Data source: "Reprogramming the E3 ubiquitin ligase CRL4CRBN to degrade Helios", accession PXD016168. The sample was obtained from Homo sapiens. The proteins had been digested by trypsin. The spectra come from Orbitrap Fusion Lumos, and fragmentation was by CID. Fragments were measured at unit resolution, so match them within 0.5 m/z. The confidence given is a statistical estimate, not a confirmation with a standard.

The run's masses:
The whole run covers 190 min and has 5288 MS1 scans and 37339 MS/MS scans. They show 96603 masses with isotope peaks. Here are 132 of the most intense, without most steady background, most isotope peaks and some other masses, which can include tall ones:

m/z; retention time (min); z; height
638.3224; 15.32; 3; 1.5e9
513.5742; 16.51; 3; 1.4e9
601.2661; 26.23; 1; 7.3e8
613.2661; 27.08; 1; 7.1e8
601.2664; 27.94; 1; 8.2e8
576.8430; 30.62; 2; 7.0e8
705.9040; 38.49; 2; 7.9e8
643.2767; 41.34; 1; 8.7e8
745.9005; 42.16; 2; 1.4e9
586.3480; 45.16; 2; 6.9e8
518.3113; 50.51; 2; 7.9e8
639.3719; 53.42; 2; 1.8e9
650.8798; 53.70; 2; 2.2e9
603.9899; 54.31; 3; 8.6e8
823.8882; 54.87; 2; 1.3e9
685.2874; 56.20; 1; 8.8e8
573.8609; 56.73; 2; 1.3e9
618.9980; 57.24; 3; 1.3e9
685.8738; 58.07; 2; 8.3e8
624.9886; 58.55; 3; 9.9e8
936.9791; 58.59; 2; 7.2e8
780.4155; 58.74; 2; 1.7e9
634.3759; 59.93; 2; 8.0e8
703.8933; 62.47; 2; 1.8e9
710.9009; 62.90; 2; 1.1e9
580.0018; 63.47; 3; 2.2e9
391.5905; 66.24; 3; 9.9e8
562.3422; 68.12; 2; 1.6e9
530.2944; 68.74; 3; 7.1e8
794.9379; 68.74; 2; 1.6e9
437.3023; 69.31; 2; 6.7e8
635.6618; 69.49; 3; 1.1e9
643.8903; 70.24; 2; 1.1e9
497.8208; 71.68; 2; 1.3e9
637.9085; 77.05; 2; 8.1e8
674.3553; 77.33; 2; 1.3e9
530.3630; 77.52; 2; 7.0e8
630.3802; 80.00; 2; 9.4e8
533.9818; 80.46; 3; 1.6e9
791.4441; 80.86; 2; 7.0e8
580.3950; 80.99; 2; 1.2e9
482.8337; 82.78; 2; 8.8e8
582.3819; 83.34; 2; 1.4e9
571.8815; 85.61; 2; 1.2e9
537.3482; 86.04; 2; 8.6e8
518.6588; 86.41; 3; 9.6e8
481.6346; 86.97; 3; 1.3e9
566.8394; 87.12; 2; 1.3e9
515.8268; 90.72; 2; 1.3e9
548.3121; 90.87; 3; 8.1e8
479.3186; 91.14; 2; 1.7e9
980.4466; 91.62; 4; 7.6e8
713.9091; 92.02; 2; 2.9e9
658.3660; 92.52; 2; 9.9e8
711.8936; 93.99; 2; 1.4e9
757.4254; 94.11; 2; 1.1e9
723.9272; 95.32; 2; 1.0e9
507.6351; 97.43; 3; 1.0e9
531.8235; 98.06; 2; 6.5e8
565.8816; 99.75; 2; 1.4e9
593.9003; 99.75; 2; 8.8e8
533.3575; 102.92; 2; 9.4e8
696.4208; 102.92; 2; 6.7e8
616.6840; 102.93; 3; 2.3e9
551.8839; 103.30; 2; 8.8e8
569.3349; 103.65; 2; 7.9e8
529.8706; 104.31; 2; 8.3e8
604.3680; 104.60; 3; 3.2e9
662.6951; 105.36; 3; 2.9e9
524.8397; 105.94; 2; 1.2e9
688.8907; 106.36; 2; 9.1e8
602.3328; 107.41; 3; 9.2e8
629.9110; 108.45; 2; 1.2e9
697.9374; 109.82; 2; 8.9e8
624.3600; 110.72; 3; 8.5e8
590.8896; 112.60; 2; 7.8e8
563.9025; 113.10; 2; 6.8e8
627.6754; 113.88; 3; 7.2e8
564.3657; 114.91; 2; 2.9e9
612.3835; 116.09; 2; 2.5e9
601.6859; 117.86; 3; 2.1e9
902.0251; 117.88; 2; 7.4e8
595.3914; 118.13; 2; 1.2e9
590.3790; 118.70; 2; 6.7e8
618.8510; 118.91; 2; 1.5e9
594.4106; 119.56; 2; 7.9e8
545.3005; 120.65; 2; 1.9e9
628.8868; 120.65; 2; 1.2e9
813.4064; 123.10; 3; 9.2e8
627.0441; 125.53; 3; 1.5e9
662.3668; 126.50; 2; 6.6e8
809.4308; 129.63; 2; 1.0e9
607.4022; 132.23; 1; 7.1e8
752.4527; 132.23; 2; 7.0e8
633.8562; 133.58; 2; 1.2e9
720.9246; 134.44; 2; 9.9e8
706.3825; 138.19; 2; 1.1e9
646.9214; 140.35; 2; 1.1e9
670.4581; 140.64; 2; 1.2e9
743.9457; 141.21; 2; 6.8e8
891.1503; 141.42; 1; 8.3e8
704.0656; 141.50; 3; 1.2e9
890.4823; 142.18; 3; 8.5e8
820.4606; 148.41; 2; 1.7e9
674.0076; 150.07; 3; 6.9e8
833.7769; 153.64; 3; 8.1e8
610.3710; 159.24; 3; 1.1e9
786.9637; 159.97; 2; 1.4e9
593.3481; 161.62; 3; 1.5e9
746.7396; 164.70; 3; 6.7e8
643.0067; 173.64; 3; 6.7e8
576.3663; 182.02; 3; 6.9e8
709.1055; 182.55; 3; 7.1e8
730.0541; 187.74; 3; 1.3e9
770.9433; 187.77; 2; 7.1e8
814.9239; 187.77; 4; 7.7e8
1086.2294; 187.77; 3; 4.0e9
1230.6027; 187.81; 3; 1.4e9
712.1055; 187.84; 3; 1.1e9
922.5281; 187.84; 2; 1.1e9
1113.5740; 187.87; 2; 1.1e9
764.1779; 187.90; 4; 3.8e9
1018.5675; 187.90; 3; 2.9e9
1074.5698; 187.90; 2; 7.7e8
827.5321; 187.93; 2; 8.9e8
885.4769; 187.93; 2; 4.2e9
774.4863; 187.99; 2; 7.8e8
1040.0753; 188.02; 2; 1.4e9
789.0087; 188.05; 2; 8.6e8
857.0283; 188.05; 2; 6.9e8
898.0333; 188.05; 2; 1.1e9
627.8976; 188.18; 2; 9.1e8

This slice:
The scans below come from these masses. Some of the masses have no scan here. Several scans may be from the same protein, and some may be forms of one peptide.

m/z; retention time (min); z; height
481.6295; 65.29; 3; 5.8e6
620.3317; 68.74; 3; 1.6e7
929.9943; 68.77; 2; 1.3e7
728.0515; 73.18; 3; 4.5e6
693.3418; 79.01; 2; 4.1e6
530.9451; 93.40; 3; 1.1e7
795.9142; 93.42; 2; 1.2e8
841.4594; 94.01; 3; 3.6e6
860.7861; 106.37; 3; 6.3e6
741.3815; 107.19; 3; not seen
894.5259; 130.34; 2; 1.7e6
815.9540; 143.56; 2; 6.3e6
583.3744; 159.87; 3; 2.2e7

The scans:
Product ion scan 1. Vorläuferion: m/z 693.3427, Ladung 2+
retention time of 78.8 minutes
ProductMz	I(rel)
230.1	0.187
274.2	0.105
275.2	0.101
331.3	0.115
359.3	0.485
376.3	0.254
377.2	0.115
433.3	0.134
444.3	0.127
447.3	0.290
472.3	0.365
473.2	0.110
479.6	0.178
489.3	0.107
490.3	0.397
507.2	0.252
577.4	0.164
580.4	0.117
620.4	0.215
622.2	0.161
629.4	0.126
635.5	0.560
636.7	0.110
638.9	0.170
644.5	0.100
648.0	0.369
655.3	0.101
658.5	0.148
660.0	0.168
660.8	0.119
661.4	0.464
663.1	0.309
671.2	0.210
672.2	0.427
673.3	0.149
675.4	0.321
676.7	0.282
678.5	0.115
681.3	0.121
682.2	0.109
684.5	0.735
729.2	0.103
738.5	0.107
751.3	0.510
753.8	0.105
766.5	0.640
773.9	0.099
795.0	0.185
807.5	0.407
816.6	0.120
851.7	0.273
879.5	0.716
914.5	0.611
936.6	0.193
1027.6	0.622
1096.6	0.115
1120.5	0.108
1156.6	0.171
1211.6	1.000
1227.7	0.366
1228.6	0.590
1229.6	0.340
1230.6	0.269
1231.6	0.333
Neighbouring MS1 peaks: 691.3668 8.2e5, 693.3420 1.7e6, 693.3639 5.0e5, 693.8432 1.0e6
What it could be:
* [TMT6plex]-ELYMIGC[Carbamidomethyl]DR	secure, 99%
Protein: tRNA (carboxymethyluridine(34)-5-O)-methyltransferase ALKBH8 (ALKBH8, Q96BT7)
Ion assignments: 331.3 = a1, 359.3 = b1, 376.3 = y6^2, 444.3 = a2, 472.3 = b2, 473.2 = b2 isotope, 489.3 = y4-H2O, 507.2 = y4, 620.4 = y5, 635.5 = b3, 636.7 = b3 isotope, 684.5 = parent-H2O^2, 738.5 = a4, 751.3 = y6, 766.5 = b4, 879.5 = b5, 914.5 = y7, 936.6 = b6, 1027.6 = y8, 1096.6 = b7, 1211.6 = b8

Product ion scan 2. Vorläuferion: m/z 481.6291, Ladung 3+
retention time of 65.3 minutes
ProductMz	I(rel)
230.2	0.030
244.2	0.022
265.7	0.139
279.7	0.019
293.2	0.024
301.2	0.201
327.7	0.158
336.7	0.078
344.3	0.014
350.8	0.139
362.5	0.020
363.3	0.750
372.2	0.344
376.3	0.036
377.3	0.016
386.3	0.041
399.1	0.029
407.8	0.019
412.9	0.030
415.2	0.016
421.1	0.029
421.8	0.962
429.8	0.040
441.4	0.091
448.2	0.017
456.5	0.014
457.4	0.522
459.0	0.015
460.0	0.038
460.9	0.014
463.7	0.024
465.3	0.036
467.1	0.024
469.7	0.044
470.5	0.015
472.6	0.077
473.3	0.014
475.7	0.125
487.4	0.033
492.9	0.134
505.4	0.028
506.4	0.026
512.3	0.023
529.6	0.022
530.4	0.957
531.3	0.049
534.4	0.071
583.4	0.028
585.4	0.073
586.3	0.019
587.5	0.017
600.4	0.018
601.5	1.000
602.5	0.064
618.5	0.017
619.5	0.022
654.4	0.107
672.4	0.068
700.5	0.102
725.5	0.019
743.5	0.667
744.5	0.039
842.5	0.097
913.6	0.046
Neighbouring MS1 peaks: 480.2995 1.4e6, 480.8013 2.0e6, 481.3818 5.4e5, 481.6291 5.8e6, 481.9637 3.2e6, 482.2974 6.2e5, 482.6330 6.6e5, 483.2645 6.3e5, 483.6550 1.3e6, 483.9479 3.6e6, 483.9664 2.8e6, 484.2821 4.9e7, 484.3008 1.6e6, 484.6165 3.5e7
What it could be:
* [TMT6plex]-GGGALSAVAAT[Dehydrated]K[TMT6plex]	probable, 90%
Protein: Signal recognition particle subunit SRP54 (SRP54, P61011)
Ion assignments: 265.7 = y3^2, 301.2 = y4^2, 327.7 = b6-H2O^2, 336.7 = b6^2, 344.3 = b2, 350.8 = y5^2, 363.3 = b7-H2O^2, 372.2 = b7^2, 376.3 = y1, 386.3 = y6^2, 421.8 = b8^2, 429.8 = y7^2, 441.4 = y2-H2O, 457.4 = b9^2, 475.7 = parent-H2O^3, 492.9 = b10^2, 512.3 = y3-H2O, 530.4 = y3, 531.3 = y3 isotope, 534.4 = b11^2, 583.4 = y4-H2O, 585.4 = b5, 586.3 = b5 isotope, 601.5 = y4, 602.5 = y4 isotope, 654.4 = b6-H2O, 672.4 = b6, 700.5 = y5, 743.5 = b7, 744.5 = b7 isotope, 842.5 = b8, 913.6 = b9

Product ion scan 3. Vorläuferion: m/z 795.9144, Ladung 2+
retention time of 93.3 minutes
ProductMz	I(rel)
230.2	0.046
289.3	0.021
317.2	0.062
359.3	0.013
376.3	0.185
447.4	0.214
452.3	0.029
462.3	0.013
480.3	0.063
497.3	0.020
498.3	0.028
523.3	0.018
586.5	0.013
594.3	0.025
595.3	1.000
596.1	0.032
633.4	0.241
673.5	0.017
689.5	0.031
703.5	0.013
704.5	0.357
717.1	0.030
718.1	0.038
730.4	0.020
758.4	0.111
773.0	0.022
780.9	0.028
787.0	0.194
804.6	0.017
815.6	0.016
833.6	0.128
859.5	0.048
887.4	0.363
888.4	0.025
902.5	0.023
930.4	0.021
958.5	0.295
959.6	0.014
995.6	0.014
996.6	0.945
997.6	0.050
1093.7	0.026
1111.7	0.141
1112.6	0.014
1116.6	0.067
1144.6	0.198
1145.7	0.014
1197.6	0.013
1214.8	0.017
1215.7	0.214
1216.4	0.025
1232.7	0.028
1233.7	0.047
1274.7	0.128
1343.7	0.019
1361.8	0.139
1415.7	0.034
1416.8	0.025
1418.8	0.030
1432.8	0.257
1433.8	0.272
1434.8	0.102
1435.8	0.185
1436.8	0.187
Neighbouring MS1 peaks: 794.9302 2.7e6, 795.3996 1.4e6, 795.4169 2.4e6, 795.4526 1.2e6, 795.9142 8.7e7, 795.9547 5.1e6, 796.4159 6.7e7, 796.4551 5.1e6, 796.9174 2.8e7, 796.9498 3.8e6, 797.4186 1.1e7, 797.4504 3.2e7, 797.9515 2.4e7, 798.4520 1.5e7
What it could be:
* [TMT6plex]-SYDYEAWAK[TMT6plex]	secure, 99%
Protein: RNA polymerase II-associated protein 3 (RPAP3, Q9H6T3)
Ion assignments: 289.3 = a1, 317.2 = b1, 376.3 = y1, 447.4 = y2, 452.3 = a2, 462.3 = b2-H2O, 480.3 = b2, 595.3 = b3, 596.1 = b3 isotope, 633.4 = y3, 704.5 = y4, 730.4 = a4, 758.4 = b4, 787.0 = parent-H2O^2, 815.6 = y5-H2O, 833.6 = y5, 859.5 = a5, 887.4 = b5, 888.4 = b5 isotope, 930.4 = a6, 958.5 = b6, 959.6 = b6 isotope, 996.6 = y6, 997.6 = y6 isotope, 1093.7 = y7-H2O, 1111.7 = y7, 1112.6 = y7 isotope, 1116.6 = a7, 1144.6 = b7, 1145.7 = b7 isotope, 1197.6 = b8-H2O, 1215.7 = b8, 1274.7 = y8

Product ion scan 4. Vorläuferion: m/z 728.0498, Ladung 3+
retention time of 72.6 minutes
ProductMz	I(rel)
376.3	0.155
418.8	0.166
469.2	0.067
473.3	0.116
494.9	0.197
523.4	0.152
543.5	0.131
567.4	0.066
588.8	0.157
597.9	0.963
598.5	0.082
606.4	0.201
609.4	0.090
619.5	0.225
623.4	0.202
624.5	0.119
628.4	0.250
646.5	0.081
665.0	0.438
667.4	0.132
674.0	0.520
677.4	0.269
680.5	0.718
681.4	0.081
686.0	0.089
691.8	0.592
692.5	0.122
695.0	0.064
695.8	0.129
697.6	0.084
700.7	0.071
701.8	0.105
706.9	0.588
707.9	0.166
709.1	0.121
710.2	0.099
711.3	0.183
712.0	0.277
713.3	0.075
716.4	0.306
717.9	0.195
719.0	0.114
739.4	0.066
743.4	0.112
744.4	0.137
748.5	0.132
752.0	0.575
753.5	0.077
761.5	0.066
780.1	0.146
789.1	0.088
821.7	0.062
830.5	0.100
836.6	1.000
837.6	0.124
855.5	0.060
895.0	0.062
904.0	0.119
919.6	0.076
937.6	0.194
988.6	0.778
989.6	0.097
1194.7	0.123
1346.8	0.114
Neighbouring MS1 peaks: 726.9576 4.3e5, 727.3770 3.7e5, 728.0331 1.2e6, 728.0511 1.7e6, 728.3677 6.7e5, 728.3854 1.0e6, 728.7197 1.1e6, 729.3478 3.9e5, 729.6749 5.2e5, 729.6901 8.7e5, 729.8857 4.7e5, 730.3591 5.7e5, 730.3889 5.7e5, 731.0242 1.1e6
What it could be:
* [TMT6plex]-HAELPPNPC[Carbamidomethyl]TPDTFK[TMT6plex]	secure, 99%
Protein: Cell division cycle-associated protein 2 (CDCA2, Q69YH5)
Ion assignments: 376.3 = y1, 418.8 = y5^2, 469.2 = y6^2, 494.9 = b7^2, 523.4 = y2, 543.5 = b8^2, 567.4 = b3, 588.8 = y8-H2O^2, 597.9 = y8^2, 606.4 = y3-H2O, 623.4 = b9^2, 624.5 = y3, 665.0 = b10-H2O^2, 674.0 = b10^2, 680.5 = b4, 681.4 = b4 isotope, 713.3 = b11-H2O^2, 739.4 = y4, 752.0 = y11^2, 780.1 = b12^2, 821.7 = b13-H2O^2, 830.5 = b13^2, 836.6 = y5, 837.6 = y5 isotope, 895.0 = b14-H2O^2, 904.0 = b14^2, 919.6 = y6-H2O, 937.6 = y6, 988.6 = b7, 989.6 = b7 isotope, 1194.7 = y8, 1346.8 = b10

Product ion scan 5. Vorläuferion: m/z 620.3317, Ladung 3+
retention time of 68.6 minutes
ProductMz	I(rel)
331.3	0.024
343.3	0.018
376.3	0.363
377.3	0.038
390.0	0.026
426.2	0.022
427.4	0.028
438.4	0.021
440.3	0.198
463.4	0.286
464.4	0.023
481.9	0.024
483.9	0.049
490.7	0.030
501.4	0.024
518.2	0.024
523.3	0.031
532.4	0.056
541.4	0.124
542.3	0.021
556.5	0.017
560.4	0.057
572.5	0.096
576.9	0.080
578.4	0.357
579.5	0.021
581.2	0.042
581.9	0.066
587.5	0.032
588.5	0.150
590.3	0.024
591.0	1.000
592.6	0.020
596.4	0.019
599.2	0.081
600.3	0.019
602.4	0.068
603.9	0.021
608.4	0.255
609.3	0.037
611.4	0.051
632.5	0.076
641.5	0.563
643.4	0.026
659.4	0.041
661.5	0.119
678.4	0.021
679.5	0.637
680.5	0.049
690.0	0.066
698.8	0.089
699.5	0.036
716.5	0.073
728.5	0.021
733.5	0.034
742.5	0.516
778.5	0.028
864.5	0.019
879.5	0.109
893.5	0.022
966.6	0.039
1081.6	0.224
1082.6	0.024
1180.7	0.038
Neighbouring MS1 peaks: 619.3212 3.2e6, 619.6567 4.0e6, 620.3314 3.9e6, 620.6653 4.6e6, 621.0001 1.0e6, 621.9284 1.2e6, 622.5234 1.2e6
What it could be:
* [TMT6plex]-LSAASGYSDVTDSK[TMT6plex]	secure, 99%
Protein: Putative postmeiotic segregation increased 2-like protein 11 (PMS2P11, Q13670)
Ion assignments: 343.3 = b1, 376.3 = y1, 377.3 = y1 isotope, 440.3 = b7^2, 463.4 = y2, 464.4 = y2 isotope, 483.9 = b8^2, 490.7 = y7^2, 501.4 = b3, 532.4 = b9-H2O^2, 541.4 = b9^2, 560.4 = y3-H2O, 572.5 = b4 or y8^2, 578.4 = y3, 579.5 = y3 isotope, 591.0 = b10^2, 641.5 = b11^2 or b5-H2O, 659.4 = b5, 661.5 = y4-H2O, 679.5 = y4, 680.5 = y4 isotope, 698.8 = b12^2, 716.5 = b6, 733.5 = b13-H2O^2, 742.5 = b13^2, 778.5 = y5, 879.5 = b7, 893.5 = y6, 966.6 = b8, 1081.6 = b9, 1082.6 = b9 isotope, 1180.7 = b10

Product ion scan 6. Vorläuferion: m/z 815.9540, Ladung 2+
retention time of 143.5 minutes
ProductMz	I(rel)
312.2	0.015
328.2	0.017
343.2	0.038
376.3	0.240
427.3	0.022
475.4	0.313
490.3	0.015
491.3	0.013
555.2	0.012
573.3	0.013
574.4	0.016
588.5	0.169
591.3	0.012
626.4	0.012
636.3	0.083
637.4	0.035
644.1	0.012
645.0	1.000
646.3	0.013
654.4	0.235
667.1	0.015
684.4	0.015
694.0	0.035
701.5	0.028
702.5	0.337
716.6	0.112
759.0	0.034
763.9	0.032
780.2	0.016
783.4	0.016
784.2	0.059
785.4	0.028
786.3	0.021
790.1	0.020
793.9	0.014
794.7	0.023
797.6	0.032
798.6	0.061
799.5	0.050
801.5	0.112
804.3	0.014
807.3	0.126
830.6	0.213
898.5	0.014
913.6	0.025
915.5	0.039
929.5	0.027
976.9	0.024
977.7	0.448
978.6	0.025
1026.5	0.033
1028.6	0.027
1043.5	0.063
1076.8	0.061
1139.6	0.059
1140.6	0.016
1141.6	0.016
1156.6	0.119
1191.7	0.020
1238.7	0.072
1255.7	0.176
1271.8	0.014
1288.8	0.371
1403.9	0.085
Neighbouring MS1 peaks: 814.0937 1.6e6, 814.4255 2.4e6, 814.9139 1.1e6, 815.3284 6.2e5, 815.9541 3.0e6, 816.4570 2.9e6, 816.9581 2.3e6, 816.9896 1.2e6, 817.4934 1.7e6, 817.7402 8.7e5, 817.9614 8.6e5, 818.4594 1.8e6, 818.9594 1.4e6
What it could be:
* NLDPDVFNQIVK[TMT6plex]	secure, 99%
Protein: RNA polymerase II-associated protein 3 (RPAP3, Q9H6T3)
Ion assignments: 343.2 = b3, 376.3 = y1, 475.4 = y2, 588.5 = y3, 636.3 = b6-H2O, 645.0 = y9^2, 654.4 = b6, 702.5 = y10^2, 716.6 = y4, 759.0 = y11^2, 801.5 = b7, 807.3 = parent-H2O^2, 830.6 = y5, 915.5 = b8, 977.7 = y6, 978.6 = y6 isotope, 1026.5 = b9-NH3, 1043.5 = b9, 1076.8 = y7, 1139.6 = b10-NH3, 1140.6 = b10-NH3 isotope, 1156.6 = b10, 1191.7 = y8, 1238.7 = b11-NH3, 1255.7 = b11, 1288.8 = y9, 1403.9 = y10

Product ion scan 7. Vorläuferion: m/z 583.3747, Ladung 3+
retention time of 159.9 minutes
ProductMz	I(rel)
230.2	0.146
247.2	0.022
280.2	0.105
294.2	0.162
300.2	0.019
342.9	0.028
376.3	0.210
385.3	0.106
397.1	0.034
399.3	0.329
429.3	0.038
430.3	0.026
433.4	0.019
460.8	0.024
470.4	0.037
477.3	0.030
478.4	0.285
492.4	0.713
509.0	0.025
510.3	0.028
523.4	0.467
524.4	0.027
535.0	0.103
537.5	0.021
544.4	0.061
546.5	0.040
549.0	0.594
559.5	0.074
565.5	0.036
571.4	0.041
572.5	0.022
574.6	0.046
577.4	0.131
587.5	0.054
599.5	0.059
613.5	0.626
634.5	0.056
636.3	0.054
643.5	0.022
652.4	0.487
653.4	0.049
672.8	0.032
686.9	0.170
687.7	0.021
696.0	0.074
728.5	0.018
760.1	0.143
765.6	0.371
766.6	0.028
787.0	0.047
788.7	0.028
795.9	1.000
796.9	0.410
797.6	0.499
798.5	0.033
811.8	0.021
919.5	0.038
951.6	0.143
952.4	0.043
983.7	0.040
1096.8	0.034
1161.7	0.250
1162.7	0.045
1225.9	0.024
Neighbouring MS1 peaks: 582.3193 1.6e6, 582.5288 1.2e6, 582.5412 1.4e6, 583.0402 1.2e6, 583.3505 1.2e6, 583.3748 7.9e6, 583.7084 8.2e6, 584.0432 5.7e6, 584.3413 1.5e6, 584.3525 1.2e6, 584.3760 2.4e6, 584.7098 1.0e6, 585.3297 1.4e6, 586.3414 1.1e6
What it could be:
* [TMT6plex]-K[TMT6plex]PLWLEFK[TMT6plex]	secure, 99%
Protein: Phosphatidylinositol 4,5-bisphosphate 3-kinase catalytic subunit gamma isoform (PIK3CG, P48736)
Ion assignments: 294.2 = b1^2, 342.9 = b2^2, 376.3 = y1, 399.3 = b3^2, 492.4 = b4^2, 523.4 = y2, 524.4 = y2 isotope, 549.0 = b5^2, 559.5 = a1, 577.4 = parent-H2O^3, 587.5 = b1, 613.5 = b6^2, 634.5 = y3-H2O, 652.4 = y3, 653.4 = y3 isotope, 686.9 = b7^2, 765.6 = y4, 766.6 = y4 isotope, 797.6 = b3, 798.5 = b3 isotope, 951.6 = y5, 983.7 = b4, 1096.8 = b5, 1161.7 = y7, 1162.7 = y7 isotope, 1225.9 = b6

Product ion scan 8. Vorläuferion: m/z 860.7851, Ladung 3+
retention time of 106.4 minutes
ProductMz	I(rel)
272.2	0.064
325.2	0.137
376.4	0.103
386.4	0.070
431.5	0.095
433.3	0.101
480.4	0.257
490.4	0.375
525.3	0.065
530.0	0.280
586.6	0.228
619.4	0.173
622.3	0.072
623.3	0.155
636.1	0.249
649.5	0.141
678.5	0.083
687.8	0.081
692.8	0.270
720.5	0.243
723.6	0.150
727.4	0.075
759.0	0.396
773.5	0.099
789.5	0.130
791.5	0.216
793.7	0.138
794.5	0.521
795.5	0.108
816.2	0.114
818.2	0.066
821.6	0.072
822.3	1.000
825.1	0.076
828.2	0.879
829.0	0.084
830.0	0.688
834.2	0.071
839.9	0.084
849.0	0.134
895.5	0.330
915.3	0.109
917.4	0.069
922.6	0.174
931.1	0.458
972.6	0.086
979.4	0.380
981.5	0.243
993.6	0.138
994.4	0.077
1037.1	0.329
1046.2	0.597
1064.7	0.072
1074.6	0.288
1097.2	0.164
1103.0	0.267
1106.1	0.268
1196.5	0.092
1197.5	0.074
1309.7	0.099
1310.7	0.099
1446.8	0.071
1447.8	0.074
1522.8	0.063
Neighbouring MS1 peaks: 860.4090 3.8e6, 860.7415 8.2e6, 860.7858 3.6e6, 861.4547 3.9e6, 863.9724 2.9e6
What it could be:
* [TMT6plex]-K[TMT6plex]EEEEEAAAAAAMATEGGK[TMT6plex]	secure, 99%
Protein: Transcription factor Sp4 (SP4, Q02446)
Ion assignments: 376.4 = y1, 433.3 = y2, 490.4 = y3, 619.4 = y4, 687.8 = b8^2, 720.5 = y5, 723.6 = b9^2, 759.0 = b10^2, 773.5 = y6-H2O, 791.5 = y6, 794.5 = b11^2, 830.0 = b12^2, 895.5 = b13^2, 922.6 = y7, 931.1 = b14^2, 972.6 = b15-H2O^2, 981.5 = b15^2, 993.6 = y8, 994.4 = y8 isotope, 1037.1 = b16-H2O^2, 1046.2 = b16^2, 1064.7 = y9, 1074.6 = b17^2, 1103.0 = b18^2

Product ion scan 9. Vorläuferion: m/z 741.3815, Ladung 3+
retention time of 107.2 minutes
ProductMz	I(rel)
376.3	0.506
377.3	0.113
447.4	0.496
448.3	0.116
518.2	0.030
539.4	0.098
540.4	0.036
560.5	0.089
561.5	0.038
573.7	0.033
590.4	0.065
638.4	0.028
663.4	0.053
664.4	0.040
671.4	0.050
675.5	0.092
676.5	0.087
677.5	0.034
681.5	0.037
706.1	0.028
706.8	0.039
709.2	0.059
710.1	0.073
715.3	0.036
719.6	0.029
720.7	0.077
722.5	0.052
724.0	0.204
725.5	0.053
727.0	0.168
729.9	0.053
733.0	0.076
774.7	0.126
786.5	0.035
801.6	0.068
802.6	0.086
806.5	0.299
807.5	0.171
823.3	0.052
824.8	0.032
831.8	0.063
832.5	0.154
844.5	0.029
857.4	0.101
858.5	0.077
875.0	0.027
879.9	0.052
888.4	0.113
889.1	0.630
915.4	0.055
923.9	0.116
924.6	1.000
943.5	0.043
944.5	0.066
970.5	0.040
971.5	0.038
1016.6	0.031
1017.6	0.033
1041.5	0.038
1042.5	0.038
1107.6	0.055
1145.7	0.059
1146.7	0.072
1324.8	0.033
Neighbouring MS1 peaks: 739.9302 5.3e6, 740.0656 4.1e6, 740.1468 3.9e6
What it could be:
* [TMT6plex]-C[Carbamidomethyl]SLSEPLESDEADLAK[TMT6plex]	secure, 99%
Protein: Centromere protein C (CENPC, Q03188)
Ion assignments: 376.3 = y1, 377.3 = y1 isotope, 447.4 = y2, 448.3 = y2 isotope, 539.4 = y8^2, 560.5 = y3, 561.5 = y3 isotope, 590.4 = b3, 675.5 = y4, 774.7 = b12^2, 806.5 = b5, 807.5 = b5 isotope, 888.4 = b14^2, 923.9 = b15^2, 1016.6 = b7, 1145.7 = b8

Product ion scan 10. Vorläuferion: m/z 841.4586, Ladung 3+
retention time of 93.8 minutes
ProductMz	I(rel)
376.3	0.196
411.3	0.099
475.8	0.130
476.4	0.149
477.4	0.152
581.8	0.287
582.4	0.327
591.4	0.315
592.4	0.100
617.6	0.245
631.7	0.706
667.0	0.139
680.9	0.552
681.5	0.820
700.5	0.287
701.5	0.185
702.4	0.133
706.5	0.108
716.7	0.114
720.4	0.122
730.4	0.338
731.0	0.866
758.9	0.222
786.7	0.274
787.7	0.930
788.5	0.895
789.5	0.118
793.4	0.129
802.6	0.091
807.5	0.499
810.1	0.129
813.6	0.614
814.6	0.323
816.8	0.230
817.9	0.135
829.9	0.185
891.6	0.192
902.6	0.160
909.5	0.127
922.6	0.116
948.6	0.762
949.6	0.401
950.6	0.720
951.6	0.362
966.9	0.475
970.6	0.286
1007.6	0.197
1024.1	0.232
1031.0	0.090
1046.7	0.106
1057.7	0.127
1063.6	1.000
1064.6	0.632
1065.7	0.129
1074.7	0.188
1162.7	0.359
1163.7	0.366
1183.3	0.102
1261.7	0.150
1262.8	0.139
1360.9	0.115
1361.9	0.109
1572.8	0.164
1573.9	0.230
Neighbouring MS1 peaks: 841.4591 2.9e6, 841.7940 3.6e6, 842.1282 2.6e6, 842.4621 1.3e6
What it could be:
* [TMT6plex]-SLGNVIHPDVVVN[Deamidated]GGQDQSK[TMT6plex]	probable, 85%
Protein: Isoleucine--tRNA ligase, mitochondrial (IARS2, Q9NSE4)
Ion assignments: 376.3 = y1, 475.8 = b7^2, 581.8 = y9^2 or b9^2, 591.4 = y3, 592.4 = y3 isotope, 631.7 = y10^2 or b10^2, 680.9 = y11^2 or b11^2, 700.5 = b5, 706.5 = y4, 807.5 = b14-H2O^2, 813.6 = b6, 814.6 = b6 isotope, 816.8 = b14^2, 891.6 = y6, 922.6 = a7, 948.6 = y7, 949.6 = y7 isotope, 950.6 = b7, 951.6 = b7 isotope, 966.9 = b17^2, 1031.0 = b18^2, 1063.6 = y8, 1064.6 = y8 isotope, 1162.7 = y9 or b9, 1261.7 = y10 or b10, 1360.9 = b11 or y11, 1572.8 = y13

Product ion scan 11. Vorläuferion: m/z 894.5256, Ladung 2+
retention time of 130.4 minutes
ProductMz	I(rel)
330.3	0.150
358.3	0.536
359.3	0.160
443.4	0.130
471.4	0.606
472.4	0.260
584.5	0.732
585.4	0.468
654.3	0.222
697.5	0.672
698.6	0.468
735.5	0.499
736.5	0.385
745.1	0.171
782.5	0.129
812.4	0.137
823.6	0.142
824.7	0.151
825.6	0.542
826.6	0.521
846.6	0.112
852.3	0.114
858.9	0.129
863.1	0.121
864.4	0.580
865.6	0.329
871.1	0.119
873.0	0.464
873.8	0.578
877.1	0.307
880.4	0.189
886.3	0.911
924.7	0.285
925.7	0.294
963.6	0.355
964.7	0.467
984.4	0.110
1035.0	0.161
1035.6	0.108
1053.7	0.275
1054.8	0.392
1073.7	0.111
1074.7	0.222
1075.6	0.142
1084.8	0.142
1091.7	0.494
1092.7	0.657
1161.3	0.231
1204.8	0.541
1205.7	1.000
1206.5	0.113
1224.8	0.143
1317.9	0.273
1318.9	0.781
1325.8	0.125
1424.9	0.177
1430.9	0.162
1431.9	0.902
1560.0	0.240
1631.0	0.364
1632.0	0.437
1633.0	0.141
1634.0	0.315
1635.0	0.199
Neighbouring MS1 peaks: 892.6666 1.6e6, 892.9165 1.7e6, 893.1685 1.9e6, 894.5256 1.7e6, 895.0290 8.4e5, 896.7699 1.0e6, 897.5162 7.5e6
What it could be:
* [TMT6plex]-QLLLQVESTTVATR	secure, 99%
Protein: Ribosomal oxygenase 2 (RIOX2, Q8IUF8)
Ion assignments: 330.3 = a1 or y3-NH3, 358.3 = b1, 359.3 = b1 isotope, 443.4 = a2, 471.4 = b2, 472.4 = b2 isotope, 584.5 = b3, 697.5 = b4, 735.5 = y7, 825.6 = b5, 846.6 = y8-H2O, 864.4 = y8, 865.6 = y8 isotope, 924.7 = b6, 963.6 = y9, 1035.6 = b7-H2O, 1053.7 = b7, 1073.7 = y10-H2O, 1074.7 = y10-NH3, 1075.6 = y10-NH3 isotope, 1091.7 = y10, 1204.8 = y11, 1224.8 = b9-NH3, 1317.9 = y12, 1325.8 = b10-NH3, 1424.9 = b11-NH3, 1430.9 = y13

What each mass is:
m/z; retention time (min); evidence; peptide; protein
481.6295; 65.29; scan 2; [TMT6plex]-GGGALSAVAAT[Dehydrated]K[TMT6plex]; SRP54
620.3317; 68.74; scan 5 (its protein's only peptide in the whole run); [TMT6plex]-LSAASGYSDVTDSK[TMT6plex]; PMS2P11 (rests on one peptide)
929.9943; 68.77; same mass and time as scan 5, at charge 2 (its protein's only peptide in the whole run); [TMT6plex]-LSAASGYSDVTDSK[TMT6plex]; PMS2P11 (rests on one peptide)
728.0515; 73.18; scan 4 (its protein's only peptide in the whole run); [TMT6plex]-HAELPPNPC[Carbamidomethyl]TPDTFK[TMT6plex]; CDCA2 (rests on one peptide)
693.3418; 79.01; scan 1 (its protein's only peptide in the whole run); [TMT6plex]-ELYMIGC[Carbamidomethyl]DR; ALKBH8 (rests on one peptide)
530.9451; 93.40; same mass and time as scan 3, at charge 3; [TMT6plex]-SYDYEAWAK[TMT6plex]; RPAP3
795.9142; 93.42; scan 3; [TMT6plex]-SYDYEAWAK[TMT6plex]; RPAP3
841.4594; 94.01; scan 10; [TMT6plex]-SLGNVIHPDVVVN[Deamidated]GGQDQSK[TMT6plex]; IARS2
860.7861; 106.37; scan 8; [TMT6plex]-K[TMT6plex]EEEEEAAAAAAMATEGGK[TMT6plex]; SP4
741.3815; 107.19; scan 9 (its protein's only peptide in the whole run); [TMT6plex]-C[Carbamidomethyl]SLSEPLESDEADLAK[TMT6plex]; CENPC (rests on one peptide)
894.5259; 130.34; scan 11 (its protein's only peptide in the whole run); [TMT6plex]-QLLLQVESTTVATR; RIOX2 (rests on one peptide)
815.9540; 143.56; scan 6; NLDPDVFNQIVK[TMT6plex]; RPAP3
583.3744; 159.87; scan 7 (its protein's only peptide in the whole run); [TMT6plex]-K[TMT6plex]PLWLEFK[TMT6plex]; PIK3CG (rests on one peptide)

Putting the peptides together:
- Scans 3 and 6: 2 peptides of RNA polymerase II-associated protein 3 (RPAP3, Q9H6T3). These scans cover residues 87-95 and 585-596 of its 665 residues.